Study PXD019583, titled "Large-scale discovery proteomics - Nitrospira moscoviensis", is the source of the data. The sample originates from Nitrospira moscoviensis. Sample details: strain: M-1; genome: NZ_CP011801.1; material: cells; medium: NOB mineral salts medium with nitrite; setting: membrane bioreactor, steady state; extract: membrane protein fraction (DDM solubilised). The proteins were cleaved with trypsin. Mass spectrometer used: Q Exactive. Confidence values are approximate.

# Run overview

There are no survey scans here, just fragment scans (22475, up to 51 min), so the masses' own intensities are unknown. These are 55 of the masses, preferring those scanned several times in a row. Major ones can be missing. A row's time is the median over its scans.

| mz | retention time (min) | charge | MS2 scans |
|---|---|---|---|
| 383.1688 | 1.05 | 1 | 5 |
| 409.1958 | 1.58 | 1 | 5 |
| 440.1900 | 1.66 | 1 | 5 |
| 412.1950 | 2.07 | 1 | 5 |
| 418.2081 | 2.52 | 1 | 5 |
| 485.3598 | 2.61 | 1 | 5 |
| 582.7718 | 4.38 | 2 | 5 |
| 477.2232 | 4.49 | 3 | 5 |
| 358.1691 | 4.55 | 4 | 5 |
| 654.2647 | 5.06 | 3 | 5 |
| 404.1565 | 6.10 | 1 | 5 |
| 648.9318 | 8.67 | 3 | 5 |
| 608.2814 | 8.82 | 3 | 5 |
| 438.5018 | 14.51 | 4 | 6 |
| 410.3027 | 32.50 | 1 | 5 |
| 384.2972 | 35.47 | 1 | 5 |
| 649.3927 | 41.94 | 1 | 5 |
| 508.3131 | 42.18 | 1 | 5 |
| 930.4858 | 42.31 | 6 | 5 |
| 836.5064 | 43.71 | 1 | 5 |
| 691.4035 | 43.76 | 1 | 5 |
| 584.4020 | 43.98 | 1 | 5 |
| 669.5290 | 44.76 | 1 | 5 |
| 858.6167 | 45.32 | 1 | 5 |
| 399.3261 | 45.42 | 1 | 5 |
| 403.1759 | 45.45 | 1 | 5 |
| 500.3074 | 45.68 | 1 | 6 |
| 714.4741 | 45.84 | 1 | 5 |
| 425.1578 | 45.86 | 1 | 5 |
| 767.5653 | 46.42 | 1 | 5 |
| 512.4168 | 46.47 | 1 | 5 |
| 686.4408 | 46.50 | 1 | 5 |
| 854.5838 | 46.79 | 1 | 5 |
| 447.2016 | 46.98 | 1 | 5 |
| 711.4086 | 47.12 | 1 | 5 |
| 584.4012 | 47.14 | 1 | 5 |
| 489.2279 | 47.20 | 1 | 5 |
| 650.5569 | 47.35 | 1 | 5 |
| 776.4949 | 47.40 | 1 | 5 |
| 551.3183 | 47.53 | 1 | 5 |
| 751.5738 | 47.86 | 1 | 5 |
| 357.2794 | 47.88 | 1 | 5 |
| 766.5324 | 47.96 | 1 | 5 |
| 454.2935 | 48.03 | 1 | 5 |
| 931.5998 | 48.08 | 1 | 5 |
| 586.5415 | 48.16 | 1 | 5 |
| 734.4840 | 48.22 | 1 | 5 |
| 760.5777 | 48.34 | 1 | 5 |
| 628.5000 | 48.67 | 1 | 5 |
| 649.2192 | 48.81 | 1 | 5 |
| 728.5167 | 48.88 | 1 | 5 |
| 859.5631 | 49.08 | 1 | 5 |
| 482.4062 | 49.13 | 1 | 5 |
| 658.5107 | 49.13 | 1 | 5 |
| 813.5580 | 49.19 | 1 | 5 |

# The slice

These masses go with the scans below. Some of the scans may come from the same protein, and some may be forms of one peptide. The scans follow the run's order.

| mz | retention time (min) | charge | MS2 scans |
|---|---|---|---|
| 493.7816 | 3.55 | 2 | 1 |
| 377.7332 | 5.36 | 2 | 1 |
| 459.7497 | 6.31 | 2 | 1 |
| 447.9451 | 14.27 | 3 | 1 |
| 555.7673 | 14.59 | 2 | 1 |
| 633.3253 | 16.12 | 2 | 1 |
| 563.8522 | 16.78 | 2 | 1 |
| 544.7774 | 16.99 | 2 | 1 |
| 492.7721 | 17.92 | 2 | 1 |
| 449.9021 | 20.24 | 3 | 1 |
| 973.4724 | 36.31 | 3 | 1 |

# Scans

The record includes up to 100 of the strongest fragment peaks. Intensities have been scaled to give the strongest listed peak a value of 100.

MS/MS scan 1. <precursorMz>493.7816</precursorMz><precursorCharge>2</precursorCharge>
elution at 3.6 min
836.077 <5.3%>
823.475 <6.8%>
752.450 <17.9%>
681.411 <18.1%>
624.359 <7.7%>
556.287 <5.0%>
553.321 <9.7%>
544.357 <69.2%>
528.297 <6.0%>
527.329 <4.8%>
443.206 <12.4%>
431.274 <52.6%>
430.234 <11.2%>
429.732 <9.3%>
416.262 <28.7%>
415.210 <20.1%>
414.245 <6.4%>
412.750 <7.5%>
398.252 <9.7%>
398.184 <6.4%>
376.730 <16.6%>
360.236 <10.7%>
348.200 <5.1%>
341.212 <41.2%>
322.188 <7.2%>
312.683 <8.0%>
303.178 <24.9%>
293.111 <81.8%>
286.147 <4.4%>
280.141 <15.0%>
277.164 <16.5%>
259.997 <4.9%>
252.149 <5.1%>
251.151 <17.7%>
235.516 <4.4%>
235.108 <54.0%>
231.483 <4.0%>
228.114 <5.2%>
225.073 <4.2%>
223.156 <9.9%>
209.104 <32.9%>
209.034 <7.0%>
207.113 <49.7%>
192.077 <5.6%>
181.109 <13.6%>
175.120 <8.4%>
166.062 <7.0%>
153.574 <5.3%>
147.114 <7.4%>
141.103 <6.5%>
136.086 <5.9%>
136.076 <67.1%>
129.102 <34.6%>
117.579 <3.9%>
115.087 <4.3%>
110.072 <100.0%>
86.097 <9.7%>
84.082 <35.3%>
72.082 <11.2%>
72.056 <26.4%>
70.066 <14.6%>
Proposed sequence: YAAHLAGRK
Conf.: 0.99
Other candidates: n/a
Source protein: Uncharacterized protein (NITMOv2_1002, A0A0K2G9A6)
Peak identities:
mz,ion
84.082,Imm-K-NH3
86.097,Imm-L/I
110.072,Imm-H
129.102,y1-H2O
136.076,Imm-Y
147.114,y1
181.109,internal-AH-CO
207.113,a2
209.104,internal-AH
223.156,internal-HL-CO
235.108,b2
251.151,internal-HL
280.141,internal-AAH
322.188,internal-AHL
341.212,y6++
360.236,y3
376.730,y7++
398.252,internal-LAGR
414.245,y4-NH3
415.210,a4
431.274,y4
443.206,b4
527.329,y5-NH3
528.297,a5
544.357,y5
556.287,b5
681.411,y6
752.450,y7

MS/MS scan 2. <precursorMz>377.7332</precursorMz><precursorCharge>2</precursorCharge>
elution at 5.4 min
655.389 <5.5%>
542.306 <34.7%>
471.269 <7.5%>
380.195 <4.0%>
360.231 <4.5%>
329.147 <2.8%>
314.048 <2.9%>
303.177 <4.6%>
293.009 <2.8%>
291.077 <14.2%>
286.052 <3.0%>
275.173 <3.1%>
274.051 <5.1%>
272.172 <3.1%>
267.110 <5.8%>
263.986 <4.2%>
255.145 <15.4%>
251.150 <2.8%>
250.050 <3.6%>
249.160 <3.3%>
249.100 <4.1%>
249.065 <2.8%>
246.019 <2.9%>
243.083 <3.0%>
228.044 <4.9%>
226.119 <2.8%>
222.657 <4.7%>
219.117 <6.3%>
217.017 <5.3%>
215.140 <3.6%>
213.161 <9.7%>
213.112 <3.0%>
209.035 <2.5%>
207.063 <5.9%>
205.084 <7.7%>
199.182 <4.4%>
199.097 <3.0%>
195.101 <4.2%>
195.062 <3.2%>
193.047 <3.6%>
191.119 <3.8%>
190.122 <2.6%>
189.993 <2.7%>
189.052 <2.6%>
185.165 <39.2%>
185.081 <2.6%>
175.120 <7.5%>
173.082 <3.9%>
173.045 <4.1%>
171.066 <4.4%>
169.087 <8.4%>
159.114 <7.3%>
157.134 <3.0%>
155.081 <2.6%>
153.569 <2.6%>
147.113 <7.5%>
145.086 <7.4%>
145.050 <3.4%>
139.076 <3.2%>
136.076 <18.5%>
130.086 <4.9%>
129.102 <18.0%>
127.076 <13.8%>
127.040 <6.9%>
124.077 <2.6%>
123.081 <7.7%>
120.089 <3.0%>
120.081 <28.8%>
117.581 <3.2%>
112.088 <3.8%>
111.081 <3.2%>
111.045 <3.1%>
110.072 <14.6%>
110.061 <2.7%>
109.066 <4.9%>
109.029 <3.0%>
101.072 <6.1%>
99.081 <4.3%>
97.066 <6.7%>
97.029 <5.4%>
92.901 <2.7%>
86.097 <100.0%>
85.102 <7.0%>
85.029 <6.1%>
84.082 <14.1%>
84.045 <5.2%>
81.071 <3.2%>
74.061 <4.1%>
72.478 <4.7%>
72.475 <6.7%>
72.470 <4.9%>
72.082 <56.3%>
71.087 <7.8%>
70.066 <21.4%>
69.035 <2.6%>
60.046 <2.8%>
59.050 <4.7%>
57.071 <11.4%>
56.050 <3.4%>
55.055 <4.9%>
Proposed sequence: VLAAQPR
Conf.: 0.95
Other candidates: n/a
Source protein: Uncharacterized protein (NITMOv2_1002, A0A0K2G9A6)
Peak identities:
mz,ion
70.066,Imm-P
72.082,Imm-V
84.045,Imm-Q-NH3
86.097,Imm-L/I
101.072,Imm-Q
112.088,Imm-R-NH3
175.120,y1
185.165,a2
213.161,b2
255.145,y2-NH3
272.172,y2
471.269,y4
542.306,y5
655.389,y6

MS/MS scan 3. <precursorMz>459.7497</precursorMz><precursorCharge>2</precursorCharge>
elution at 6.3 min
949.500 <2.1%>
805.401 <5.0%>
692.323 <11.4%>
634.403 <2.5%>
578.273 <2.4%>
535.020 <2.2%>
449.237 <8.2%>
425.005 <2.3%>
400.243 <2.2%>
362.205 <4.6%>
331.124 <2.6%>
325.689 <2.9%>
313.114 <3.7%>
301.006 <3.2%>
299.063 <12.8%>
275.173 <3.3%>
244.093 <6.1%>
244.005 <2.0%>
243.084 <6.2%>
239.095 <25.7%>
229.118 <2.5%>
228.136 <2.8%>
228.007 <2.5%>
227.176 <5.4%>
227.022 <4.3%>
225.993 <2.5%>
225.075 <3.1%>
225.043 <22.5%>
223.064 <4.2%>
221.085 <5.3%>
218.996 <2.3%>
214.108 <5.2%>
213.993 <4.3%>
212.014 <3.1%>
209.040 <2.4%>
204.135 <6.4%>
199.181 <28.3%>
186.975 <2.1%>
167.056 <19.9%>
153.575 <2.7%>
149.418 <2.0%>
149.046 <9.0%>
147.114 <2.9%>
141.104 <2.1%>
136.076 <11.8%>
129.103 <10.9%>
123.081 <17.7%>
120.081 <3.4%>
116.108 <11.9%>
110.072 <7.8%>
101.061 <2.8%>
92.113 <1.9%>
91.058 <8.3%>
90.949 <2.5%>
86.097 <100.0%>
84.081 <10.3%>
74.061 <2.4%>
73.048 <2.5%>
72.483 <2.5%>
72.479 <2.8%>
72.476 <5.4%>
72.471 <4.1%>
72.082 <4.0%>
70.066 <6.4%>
Proposed sequence: ILNESSAGK
Conf.: 0.99
Other candidates: n/a
Source protein: Putative Outer membrane chaperone Skp (Modular protein) (NITMOv2_3539, A0A0K2GG71)
Peak identities:
mz,ion
84.081,Imm-K-NH3
86.097,Imm-L/I
129.103,y1-H2O
147.114,y1
199.181,a2
204.135,y2
227.176,b2
275.173,y3
313.114,internal-NES-H2O
331.124,internal-NES
362.205,y4
449.237,y5
578.273,y6
692.323,y7
805.401,y8

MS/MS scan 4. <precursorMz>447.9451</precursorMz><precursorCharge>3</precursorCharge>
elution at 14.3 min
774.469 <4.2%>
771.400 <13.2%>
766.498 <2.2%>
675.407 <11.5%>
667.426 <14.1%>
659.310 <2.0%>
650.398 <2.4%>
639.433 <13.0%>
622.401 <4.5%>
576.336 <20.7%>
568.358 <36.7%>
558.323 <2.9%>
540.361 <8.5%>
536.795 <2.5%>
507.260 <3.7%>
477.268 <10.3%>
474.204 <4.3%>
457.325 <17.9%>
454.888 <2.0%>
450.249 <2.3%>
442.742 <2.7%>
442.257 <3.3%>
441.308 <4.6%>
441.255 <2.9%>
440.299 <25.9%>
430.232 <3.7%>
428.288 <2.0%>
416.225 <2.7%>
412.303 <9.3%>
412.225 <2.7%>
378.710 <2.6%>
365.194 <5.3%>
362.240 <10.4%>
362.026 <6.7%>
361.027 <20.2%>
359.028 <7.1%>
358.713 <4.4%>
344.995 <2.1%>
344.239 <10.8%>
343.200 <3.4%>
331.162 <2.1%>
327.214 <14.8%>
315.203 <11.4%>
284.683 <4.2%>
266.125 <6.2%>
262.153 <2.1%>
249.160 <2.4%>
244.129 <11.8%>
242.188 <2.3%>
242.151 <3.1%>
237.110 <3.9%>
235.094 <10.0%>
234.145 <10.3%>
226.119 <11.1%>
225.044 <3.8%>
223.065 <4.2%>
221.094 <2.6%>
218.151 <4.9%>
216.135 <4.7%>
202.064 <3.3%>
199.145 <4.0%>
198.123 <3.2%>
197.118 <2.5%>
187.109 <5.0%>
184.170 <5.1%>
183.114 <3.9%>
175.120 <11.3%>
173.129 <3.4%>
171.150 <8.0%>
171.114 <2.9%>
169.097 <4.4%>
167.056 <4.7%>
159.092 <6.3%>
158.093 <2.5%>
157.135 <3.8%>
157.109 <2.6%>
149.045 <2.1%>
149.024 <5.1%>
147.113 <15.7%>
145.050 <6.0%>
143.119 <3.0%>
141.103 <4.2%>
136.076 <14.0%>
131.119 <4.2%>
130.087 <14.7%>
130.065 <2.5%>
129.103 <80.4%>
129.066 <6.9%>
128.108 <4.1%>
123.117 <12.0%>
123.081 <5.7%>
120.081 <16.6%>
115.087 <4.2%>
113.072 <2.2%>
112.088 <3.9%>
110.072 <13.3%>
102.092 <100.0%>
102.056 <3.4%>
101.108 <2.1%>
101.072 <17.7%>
Proposed sequence: RLGLQVVVDKSK
Conf.: 0.99
Other candidates: n/a
Source protein: Putative Outer membrane chaperone Skp (Modular protein) (NITMOv2_3539, A0A0K2GG71)
Peak identities:
mz,ion
101.072,Imm-Q
101.108,Imm-K
112.088,Imm-R-NH3
129.103,y1-H2O
130.087,y1-NH3
147.113,y1
216.135,y2-H2O
234.145,y2
284.683,b5++
327.214,b3
331.162,internal-DKS
343.200,internal-VDK
362.240,y3
412.303,a4
430.232,internal-VDKS
440.299,b4
477.268,y4
540.361,a5
558.323,y5-H2O
568.358,b5
576.336,y5
639.433,a6
650.398,b6-NH3
667.426,b6
675.407,y6
766.498,b7
774.469,y7

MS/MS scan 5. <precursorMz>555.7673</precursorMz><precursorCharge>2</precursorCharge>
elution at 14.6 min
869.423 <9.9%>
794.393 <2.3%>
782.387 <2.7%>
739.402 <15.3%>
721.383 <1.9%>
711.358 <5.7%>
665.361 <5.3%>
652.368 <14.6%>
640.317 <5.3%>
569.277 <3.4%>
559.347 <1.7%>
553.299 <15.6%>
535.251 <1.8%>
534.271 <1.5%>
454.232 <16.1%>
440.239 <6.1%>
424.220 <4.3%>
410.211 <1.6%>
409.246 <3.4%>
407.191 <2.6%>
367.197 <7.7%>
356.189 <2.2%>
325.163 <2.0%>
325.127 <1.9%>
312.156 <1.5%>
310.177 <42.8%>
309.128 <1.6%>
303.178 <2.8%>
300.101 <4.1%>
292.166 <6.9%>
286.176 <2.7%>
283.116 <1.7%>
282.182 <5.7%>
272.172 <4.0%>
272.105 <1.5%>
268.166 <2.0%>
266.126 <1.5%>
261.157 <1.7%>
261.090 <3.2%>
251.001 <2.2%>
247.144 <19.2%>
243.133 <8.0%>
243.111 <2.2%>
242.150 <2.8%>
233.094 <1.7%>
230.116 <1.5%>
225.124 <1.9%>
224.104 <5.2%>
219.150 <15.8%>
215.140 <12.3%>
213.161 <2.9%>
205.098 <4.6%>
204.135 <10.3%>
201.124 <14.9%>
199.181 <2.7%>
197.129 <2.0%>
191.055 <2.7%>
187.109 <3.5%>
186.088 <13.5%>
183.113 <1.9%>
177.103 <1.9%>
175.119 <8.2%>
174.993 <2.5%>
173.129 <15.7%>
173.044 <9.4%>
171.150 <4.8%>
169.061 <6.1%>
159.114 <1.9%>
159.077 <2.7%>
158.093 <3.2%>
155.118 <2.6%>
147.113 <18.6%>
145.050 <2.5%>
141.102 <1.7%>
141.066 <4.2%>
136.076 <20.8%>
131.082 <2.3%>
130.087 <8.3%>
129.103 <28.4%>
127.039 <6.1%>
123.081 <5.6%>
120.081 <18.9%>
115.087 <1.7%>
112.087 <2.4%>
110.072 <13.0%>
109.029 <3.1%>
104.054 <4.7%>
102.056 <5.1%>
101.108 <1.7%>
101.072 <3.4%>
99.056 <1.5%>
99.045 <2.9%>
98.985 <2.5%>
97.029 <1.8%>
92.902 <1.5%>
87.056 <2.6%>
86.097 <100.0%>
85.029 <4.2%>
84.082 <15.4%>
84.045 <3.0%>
Proposed sequence: ANMEIQNYK
Conf.: 0.99
Other candidates: n/a
Source protein: Uncharacterized protein (NITMOv2_1002, A0A0K2G9A6)
Peak identities:
mz,ion
84.045,Imm-E-H2O
84.082,Imm-K-NH3
86.097,Imm-L/I
87.056,Imm-N
101.072,Imm-Q
101.108,Imm-K
102.056,Imm-E
104.054,Imm-M
129.103,y1-H2O
130.087,y1-NH3
136.076,Imm-Y
147.113,y1
158.093,a2
169.061,b2-NH3
186.088,b2
292.166,y2-H2O
300.101,b3-NH3
310.177,y2
407.191,y3-NH3
424.220,y3
534.271,y4-H2O
535.251,y4-NH3
665.361,y5

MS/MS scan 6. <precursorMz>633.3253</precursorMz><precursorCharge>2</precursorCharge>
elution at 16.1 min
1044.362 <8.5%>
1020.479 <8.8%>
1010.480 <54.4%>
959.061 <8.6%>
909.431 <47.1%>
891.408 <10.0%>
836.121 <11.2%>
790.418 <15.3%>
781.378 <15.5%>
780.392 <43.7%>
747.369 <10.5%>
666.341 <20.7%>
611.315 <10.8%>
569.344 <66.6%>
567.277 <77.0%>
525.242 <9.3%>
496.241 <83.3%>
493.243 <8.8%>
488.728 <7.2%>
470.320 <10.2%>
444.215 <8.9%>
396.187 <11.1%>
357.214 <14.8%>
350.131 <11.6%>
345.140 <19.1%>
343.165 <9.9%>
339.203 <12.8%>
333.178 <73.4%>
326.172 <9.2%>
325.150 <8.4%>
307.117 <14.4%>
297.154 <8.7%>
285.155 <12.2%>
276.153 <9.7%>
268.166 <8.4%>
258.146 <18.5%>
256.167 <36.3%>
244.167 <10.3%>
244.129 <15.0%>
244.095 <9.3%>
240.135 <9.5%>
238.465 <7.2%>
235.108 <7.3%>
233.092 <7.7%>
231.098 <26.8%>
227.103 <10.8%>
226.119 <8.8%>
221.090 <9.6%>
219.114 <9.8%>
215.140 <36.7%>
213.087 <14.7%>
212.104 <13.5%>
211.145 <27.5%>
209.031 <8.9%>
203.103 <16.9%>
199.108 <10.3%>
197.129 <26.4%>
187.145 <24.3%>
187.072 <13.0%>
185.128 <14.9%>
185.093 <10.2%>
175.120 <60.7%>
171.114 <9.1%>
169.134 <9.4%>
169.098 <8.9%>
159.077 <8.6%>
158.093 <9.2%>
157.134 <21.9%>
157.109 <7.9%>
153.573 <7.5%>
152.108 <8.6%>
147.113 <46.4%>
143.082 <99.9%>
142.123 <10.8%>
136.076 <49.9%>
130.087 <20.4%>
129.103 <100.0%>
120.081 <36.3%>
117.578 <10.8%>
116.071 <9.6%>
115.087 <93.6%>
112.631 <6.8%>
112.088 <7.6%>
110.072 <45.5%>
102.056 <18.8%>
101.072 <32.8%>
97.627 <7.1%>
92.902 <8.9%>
Proposed sequence: AALTENVAYGEK
Conf.: 0.99
Other candidates: n/a
Source protein: 2-oxoglutarate:ferredoxin oxidoreductase, epsilon subunit (forE, A0A0K2G817)
Peak identities:
mz,ion
102.056,Imm-E
115.087,a2
129.103,y1-H2O
130.087,y1-NH3
136.076,Imm-Y
143.082,b2
147.113,y1
157.134,internal-AL-CO
159.077,internal-GE-CO
171.114,internal-VA
185.128,internal-AL
187.072,internal-GE
187.145,internal-LT-CO
197.129,internal-LT-H2O
203.103,internal-TE-CO
213.087,internal-TE-H2O
215.140,internal-LT
231.098,internal-TE
235.108,internal-AY
244.095,internal-EN
256.167,b3
258.146,y2-H2O
276.153,y2
285.155,internal-NVA
333.178,y3
339.203,b4-H2O
345.140,internal-TEN
357.214,b4
496.241,y4
567.277,y5
666.341,y6
780.392,y7
909.431,y8
1010.480,y9

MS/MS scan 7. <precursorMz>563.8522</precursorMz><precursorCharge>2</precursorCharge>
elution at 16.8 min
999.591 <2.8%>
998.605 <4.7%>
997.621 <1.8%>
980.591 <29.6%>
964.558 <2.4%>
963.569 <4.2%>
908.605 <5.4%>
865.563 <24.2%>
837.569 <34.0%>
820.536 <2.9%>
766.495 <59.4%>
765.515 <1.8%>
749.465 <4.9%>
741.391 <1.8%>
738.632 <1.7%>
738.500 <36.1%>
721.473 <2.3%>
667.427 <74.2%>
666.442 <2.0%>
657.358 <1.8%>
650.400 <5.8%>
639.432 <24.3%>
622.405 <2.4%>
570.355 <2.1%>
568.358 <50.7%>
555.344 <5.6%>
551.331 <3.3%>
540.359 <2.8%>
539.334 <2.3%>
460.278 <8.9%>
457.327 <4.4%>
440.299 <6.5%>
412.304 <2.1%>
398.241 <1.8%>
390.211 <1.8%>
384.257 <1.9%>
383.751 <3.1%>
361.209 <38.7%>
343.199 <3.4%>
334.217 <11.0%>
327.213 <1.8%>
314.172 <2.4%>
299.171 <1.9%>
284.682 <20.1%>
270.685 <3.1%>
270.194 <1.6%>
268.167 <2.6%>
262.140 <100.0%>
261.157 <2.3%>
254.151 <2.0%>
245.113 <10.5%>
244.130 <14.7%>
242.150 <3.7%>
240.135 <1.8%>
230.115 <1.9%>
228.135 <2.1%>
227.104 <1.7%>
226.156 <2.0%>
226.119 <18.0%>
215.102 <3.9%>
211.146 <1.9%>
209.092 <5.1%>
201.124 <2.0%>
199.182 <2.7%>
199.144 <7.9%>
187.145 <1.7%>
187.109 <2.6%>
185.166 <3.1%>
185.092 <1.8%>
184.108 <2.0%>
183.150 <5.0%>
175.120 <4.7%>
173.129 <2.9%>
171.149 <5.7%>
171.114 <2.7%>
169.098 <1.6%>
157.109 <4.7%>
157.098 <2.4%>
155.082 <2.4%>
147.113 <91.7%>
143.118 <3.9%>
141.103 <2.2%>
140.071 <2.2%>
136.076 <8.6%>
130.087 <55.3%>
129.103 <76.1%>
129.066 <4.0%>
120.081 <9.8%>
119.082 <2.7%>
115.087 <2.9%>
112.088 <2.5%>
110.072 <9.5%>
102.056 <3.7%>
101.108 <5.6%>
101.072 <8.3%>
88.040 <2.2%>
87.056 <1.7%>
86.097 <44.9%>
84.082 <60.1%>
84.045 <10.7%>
Compared with scan 4, the neutral mass is about 215.12 Da lighter. Recurring here: scan 4's b3, b4, b5, b5++, b6, b7 and y1. Moved by the same mass: scan 4's y4 to 262.140 (y2 here), y5 to 361.209 (y3 here), y6 to 460.278 (y4 here).
Proposed sequence: RLGLQVVVDK
Conf.: 0.99
Other candidates: n/a
Source protein: Putative Outer membrane chaperone Skp (Modular protein) (NITMOv2_3539, A0A0K2GG71)
Peak identities:
mz,ion
84.045,Imm-Q-NH3
84.082,Imm-K-NH3
86.097,Imm-L/I
88.040,Imm-D
101.072,Imm-Q
101.108,Imm-K
112.088,Imm-R-NH3
129.103,y1-H2O
130.087,y1-NH3
143.118,internal-LG-CO
147.113,y1
171.114,internal-LG
171.149,internal-VV-CO
187.109,internal-VD-CO
199.144,internal-VV
215.102,internal-VD
228.135,internal-QV
242.150,internal-LQ
244.130,y2-H2O
245.113,y2-NH3
262.140,y2
270.194,b2
284.682,b5++
299.171,internal-GLQ
314.172,internal-VVD
327.213,b3
334.217,b6++
343.199,y3-H2O
361.209,y3
383.751,b7++
398.241,internal-GLQV
412.304,a4
440.299,b4
460.278,y4
540.359,a5
551.331,b5-NH3
555.344,precursor-NH3++
568.358,b5
639.432,a6
650.400,b6-NH3
667.427,b6
738.500,a7
749.465,b7-NH3
766.495,b7
837.569,a8
865.563,b8
963.569,b9-NH3
980.591,b9

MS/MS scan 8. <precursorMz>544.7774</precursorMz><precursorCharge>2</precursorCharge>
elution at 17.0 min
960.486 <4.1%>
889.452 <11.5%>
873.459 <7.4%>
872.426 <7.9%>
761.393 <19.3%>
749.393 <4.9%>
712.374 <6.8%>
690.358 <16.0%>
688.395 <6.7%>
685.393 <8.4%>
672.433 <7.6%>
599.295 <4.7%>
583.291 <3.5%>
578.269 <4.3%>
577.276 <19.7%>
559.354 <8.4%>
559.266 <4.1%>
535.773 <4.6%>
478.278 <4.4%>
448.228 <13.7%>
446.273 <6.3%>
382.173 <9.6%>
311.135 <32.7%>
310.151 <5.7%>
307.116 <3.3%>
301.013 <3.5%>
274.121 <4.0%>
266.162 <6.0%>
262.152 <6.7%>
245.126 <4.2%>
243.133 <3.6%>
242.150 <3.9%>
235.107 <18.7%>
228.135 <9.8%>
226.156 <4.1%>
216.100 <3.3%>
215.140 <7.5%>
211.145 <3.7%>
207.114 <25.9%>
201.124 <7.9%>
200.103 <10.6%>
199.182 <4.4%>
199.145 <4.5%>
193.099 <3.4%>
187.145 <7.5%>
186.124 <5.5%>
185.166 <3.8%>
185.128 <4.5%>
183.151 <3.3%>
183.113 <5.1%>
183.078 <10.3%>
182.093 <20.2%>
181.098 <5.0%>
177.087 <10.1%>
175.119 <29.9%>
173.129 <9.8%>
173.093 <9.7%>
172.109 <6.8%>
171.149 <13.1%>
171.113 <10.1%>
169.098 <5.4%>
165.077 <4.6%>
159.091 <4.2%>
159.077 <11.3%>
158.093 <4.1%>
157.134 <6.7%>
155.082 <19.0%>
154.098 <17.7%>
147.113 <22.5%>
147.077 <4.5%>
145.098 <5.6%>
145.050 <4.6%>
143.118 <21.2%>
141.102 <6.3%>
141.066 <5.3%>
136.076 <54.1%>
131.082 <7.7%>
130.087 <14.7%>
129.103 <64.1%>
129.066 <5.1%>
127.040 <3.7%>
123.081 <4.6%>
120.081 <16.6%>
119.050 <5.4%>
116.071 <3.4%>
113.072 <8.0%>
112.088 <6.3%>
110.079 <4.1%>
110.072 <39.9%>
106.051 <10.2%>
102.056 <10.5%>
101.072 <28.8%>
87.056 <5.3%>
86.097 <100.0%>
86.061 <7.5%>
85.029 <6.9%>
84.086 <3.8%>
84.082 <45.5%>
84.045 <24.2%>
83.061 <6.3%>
Proposed sequence: QAQALEWSR
Conf.: 0.99
Other candidates: n/a
Source protein: Uncharacterized protein (NITMOv2_1002, A0A0K2G9A6)
Peak identities:
mz,ion
84.045,Imm-E-H2O
86.097,Imm-L/I
101.072,a1
102.056,Imm-E
112.088,Imm-R-NH3
158.093,y1-NH3
159.091,Imm-W
172.109,a2
175.119,y1
182.093,b2-H2O
183.078,b2-NH3
200.103,b2
245.126,y2-NH3
262.152,y2
310.151,b3-H2O
311.135,b3-NH3
382.173,b4-NH3
448.228,y3
535.773,precursor-H2O++
559.266,y4-H2O
577.276,y4
690.358,y5
761.393,y6
872.426,y7-NH3
889.452,y7
960.486,y8

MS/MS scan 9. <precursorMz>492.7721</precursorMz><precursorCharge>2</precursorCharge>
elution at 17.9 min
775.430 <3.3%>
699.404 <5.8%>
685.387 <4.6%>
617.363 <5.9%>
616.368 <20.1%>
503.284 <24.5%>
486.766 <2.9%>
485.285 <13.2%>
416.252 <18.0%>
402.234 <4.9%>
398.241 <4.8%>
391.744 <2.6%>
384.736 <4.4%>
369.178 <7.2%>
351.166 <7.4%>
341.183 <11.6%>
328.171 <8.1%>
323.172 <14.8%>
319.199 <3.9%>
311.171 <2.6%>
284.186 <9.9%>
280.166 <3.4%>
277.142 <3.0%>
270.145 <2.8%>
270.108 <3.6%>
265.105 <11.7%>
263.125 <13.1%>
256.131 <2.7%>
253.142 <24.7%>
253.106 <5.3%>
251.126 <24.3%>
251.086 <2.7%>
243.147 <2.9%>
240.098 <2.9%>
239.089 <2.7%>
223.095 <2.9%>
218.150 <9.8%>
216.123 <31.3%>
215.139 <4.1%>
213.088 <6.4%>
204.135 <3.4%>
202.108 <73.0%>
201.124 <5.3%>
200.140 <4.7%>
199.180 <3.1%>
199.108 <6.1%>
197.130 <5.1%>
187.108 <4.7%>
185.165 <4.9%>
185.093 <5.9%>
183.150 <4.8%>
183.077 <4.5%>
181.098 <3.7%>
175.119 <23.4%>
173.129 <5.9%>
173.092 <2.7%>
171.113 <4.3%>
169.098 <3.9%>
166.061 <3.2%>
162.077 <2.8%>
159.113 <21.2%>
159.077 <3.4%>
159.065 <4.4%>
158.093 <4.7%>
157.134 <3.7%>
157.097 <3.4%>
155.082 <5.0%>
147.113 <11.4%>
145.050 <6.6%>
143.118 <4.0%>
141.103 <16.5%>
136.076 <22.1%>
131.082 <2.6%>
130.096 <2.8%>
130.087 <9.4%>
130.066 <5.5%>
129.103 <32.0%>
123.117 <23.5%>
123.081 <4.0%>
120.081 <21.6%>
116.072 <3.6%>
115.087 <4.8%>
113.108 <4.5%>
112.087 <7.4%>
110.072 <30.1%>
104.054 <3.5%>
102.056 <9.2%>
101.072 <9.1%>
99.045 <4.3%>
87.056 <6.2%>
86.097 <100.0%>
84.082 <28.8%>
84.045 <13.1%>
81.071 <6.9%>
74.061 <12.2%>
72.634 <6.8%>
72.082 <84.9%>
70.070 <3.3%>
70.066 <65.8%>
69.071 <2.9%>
Proposed sequence: [Gln->pyro-Glu]-QASVLSPTAK
Conf.: 0.99
Other candidates: n/a
Source protein: Putative Outer membrane chaperone Skp (Modular protein) (NITMOv2_3539, A0A0K2GG71)
Peak identities:
mz,ion
70.066,Imm-P
72.082,Imm-V
74.061,Imm-T
84.045,a1
84.082,Imm-K-NH3
86.097,Imm-L/I
101.072,Imm-Q
129.103,y1-H2O
130.087,y1-NH3
147.113,y1
155.082,a2
183.077,b2
200.140,y2-H2O
201.124,y2-NH3
218.150,y2
270.108,b3
270.145,internal-PTA
319.199,y3
341.183,a4
351.166,b4-H2O
369.178,b4
398.241,y4-H2O
416.252,y4
503.284,y5
616.368,y6

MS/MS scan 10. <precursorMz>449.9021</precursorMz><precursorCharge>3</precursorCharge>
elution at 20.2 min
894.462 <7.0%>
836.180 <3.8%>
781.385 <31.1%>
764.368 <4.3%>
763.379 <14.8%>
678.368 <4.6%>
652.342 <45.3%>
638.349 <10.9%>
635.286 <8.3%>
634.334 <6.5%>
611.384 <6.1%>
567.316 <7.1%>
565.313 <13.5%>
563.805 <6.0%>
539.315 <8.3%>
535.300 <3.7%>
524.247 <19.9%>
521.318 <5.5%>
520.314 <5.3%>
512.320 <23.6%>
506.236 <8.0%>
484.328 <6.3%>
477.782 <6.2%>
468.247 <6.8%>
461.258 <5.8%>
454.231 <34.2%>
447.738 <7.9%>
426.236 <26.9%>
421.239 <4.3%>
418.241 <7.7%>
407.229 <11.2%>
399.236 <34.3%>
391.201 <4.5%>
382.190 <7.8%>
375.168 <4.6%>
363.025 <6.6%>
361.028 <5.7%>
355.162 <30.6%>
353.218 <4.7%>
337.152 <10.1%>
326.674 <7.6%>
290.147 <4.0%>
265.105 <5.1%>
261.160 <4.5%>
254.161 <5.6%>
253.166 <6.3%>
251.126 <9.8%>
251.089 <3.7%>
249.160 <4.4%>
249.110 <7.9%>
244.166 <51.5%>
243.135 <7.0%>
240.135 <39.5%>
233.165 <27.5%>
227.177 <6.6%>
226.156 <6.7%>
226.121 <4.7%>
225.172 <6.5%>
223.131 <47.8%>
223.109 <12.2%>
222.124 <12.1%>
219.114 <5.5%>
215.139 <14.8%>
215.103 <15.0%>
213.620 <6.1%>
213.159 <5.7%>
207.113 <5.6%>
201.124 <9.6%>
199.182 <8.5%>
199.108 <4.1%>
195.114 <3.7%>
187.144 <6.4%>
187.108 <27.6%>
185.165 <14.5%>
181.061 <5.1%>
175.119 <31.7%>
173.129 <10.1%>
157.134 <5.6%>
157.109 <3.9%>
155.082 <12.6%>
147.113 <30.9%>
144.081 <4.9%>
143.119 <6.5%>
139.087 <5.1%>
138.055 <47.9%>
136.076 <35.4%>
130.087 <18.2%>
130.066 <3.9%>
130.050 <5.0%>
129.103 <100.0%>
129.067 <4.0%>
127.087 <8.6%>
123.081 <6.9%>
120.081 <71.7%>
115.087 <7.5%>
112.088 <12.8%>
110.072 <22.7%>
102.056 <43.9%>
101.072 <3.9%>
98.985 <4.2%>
Proposed sequence: [Gln->pyro-Glu]-QKDVLESFRDK
Conf.: 0.99
Other candidates: n/a
Source protein: Putative Outer membrane chaperone Skp (Modular protein) (NITMOv2_3539, A0A0K2GG71)
Peak identities:
mz,ion
101.072,Imm-Q
102.056,Imm-E
112.088,Imm-R-NH3
120.081,Imm-F
129.103,y1-H2O
130.087,y1-NH3
147.113,y1
222.124,b2-H2O
223.109,b2-NH3
240.135,b2
326.674,y5++
337.152,b3-H2O
355.162,b3
382.190,y6-H2O++
418.241,y3
426.236,a4
447.738,y7++
454.231,b4
506.236,internal-SFRD
565.313,y4
567.316,b5
634.334,y5-H2O
652.342,y5
763.379,y6-H2O
781.385,y6
894.462,y7

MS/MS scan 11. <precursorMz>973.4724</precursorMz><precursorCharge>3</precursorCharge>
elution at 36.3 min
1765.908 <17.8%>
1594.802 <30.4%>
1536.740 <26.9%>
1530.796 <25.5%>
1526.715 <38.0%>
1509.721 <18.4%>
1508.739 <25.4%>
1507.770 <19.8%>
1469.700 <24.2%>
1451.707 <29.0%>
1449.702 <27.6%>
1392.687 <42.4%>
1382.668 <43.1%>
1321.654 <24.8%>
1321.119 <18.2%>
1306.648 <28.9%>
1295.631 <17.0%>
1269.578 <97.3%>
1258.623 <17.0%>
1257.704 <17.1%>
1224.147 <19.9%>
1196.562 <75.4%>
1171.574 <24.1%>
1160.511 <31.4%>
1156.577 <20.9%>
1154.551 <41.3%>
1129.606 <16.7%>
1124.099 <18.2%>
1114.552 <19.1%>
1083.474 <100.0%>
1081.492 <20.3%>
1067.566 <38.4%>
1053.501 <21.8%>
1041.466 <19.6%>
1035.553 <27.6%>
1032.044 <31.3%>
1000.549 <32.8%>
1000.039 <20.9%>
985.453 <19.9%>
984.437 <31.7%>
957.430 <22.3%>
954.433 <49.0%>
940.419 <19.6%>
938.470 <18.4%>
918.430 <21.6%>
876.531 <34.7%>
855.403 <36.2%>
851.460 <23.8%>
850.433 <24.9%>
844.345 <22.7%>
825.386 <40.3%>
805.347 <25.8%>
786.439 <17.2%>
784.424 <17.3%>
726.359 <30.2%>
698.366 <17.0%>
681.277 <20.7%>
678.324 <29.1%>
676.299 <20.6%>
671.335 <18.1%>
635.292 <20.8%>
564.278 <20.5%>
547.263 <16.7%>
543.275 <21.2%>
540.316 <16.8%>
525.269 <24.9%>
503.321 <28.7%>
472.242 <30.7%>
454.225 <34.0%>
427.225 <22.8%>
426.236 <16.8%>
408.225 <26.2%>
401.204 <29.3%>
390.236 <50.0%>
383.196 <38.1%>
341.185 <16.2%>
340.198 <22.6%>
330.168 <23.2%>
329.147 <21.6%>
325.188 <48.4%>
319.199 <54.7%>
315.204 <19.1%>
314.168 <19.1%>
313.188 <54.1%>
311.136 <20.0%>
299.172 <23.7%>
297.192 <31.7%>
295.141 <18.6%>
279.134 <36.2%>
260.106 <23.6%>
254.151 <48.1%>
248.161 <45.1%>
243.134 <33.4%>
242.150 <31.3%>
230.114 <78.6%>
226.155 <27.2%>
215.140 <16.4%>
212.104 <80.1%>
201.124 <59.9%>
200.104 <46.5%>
Proposed sequence: GGPTLYHEEGLDISGPVIEEFNREYP
Conf.: 0.99
Other candidates: n/a
Source protein: Putative Outer membrane chaperone Skp (Modular protein) (NITMOv2_3539, A0A0K2GG71)
Peak identities:
mz,ion
212.104,b3
254.151,internal-GPV
279.134,y2
295.141,b4-H2O
341.185,internal-SGPV
408.225,b5-H2O
426.236,b5
547.263,internal-EFNR
564.278,y4
635.292,b12++
678.324,y5
698.366,a7
726.359,b7
825.386,y6
855.403,b8
954.433,y7
984.437,b9
1041.466,b10
1083.474,y8
1154.551,b11
1196.562,y9
1269.578,b12
1295.631,y10
1382.668,b13
1392.687,y11
1449.702,y12
1469.700,b14
1526.715,b15
1536.740,y13
Likely interfering peptide: AASLEAQLAGLQGISGEKETLAM[Oxidation]ELAATK [z=3] - b3 230.114, y2 248.161, y3 319.199, y4 390.236, b5 472.242, y5 503.321, b6 543.275, b7 671.335, b8 784.424, y8 850.433, y14 1507.770, y15 1594.802

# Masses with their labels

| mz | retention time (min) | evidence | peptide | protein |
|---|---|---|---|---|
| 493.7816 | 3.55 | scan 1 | YAAHLAGRK | Uncharacterized protein (A0A0K2G9A6) |
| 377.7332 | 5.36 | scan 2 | VLAAQPR | Uncharacterized protein (A0A0K2G9A6) |
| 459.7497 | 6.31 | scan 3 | ILNESSAGK | Putative Outer membrane chaperone Skp (Modular protein) (A0A0K2GG71) |
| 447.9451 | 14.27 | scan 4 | RLGLQVVVDKSK | Putative Outer membrane chaperone Skp (Modular protein) (A0A0K2GG71) |
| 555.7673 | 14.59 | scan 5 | ANMEIQNYK | Uncharacterized protein (A0A0K2G9A6) |
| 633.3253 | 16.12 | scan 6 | AALTENVAYGEK | forE |
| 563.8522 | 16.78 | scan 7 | RLGLQVVVDK | Putative Outer membrane chaperone Skp (Modular protein) (A0A0K2GG71) |
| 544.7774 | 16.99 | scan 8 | QAQALEWSR | Uncharacterized protein (A0A0K2G9A6) |
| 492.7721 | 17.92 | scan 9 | [Gln->pyro-Glu]-QASVLSPTAK | Putative Outer membrane chaperone Skp (Modular protein) (A0A0K2GG71) |
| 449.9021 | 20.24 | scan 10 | [Gln->pyro-Glu]-QKDVLESFRDK | Putative Outer membrane chaperone Skp (Modular protein) (A0A0K2GG71) |
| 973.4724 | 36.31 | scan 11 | GGPTLYHEEGLDISGPVIEEFNREYP | Putative Outer membrane chaperone Skp (Modular protein) (A0A0K2GG71) |

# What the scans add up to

- Scans 1, 2, 5 and 8: 4 peptides of Uncharacterized protein (NITMOv2_1002, A0A0K2G9A6). These scans cover residues 37-45, 102-110, 138-146 and 159-165 of its 526 residues.
- Scans 3, 4, 7, 9, 10 and 11: 6 peptides of Putative Outer membrane chaperone Skp (Modular protein) (NITMOv2_3539, A0A0K2GG71). These scans cover residues 99-107, 141-150, 179-189 and 200-237 of its 237 residues.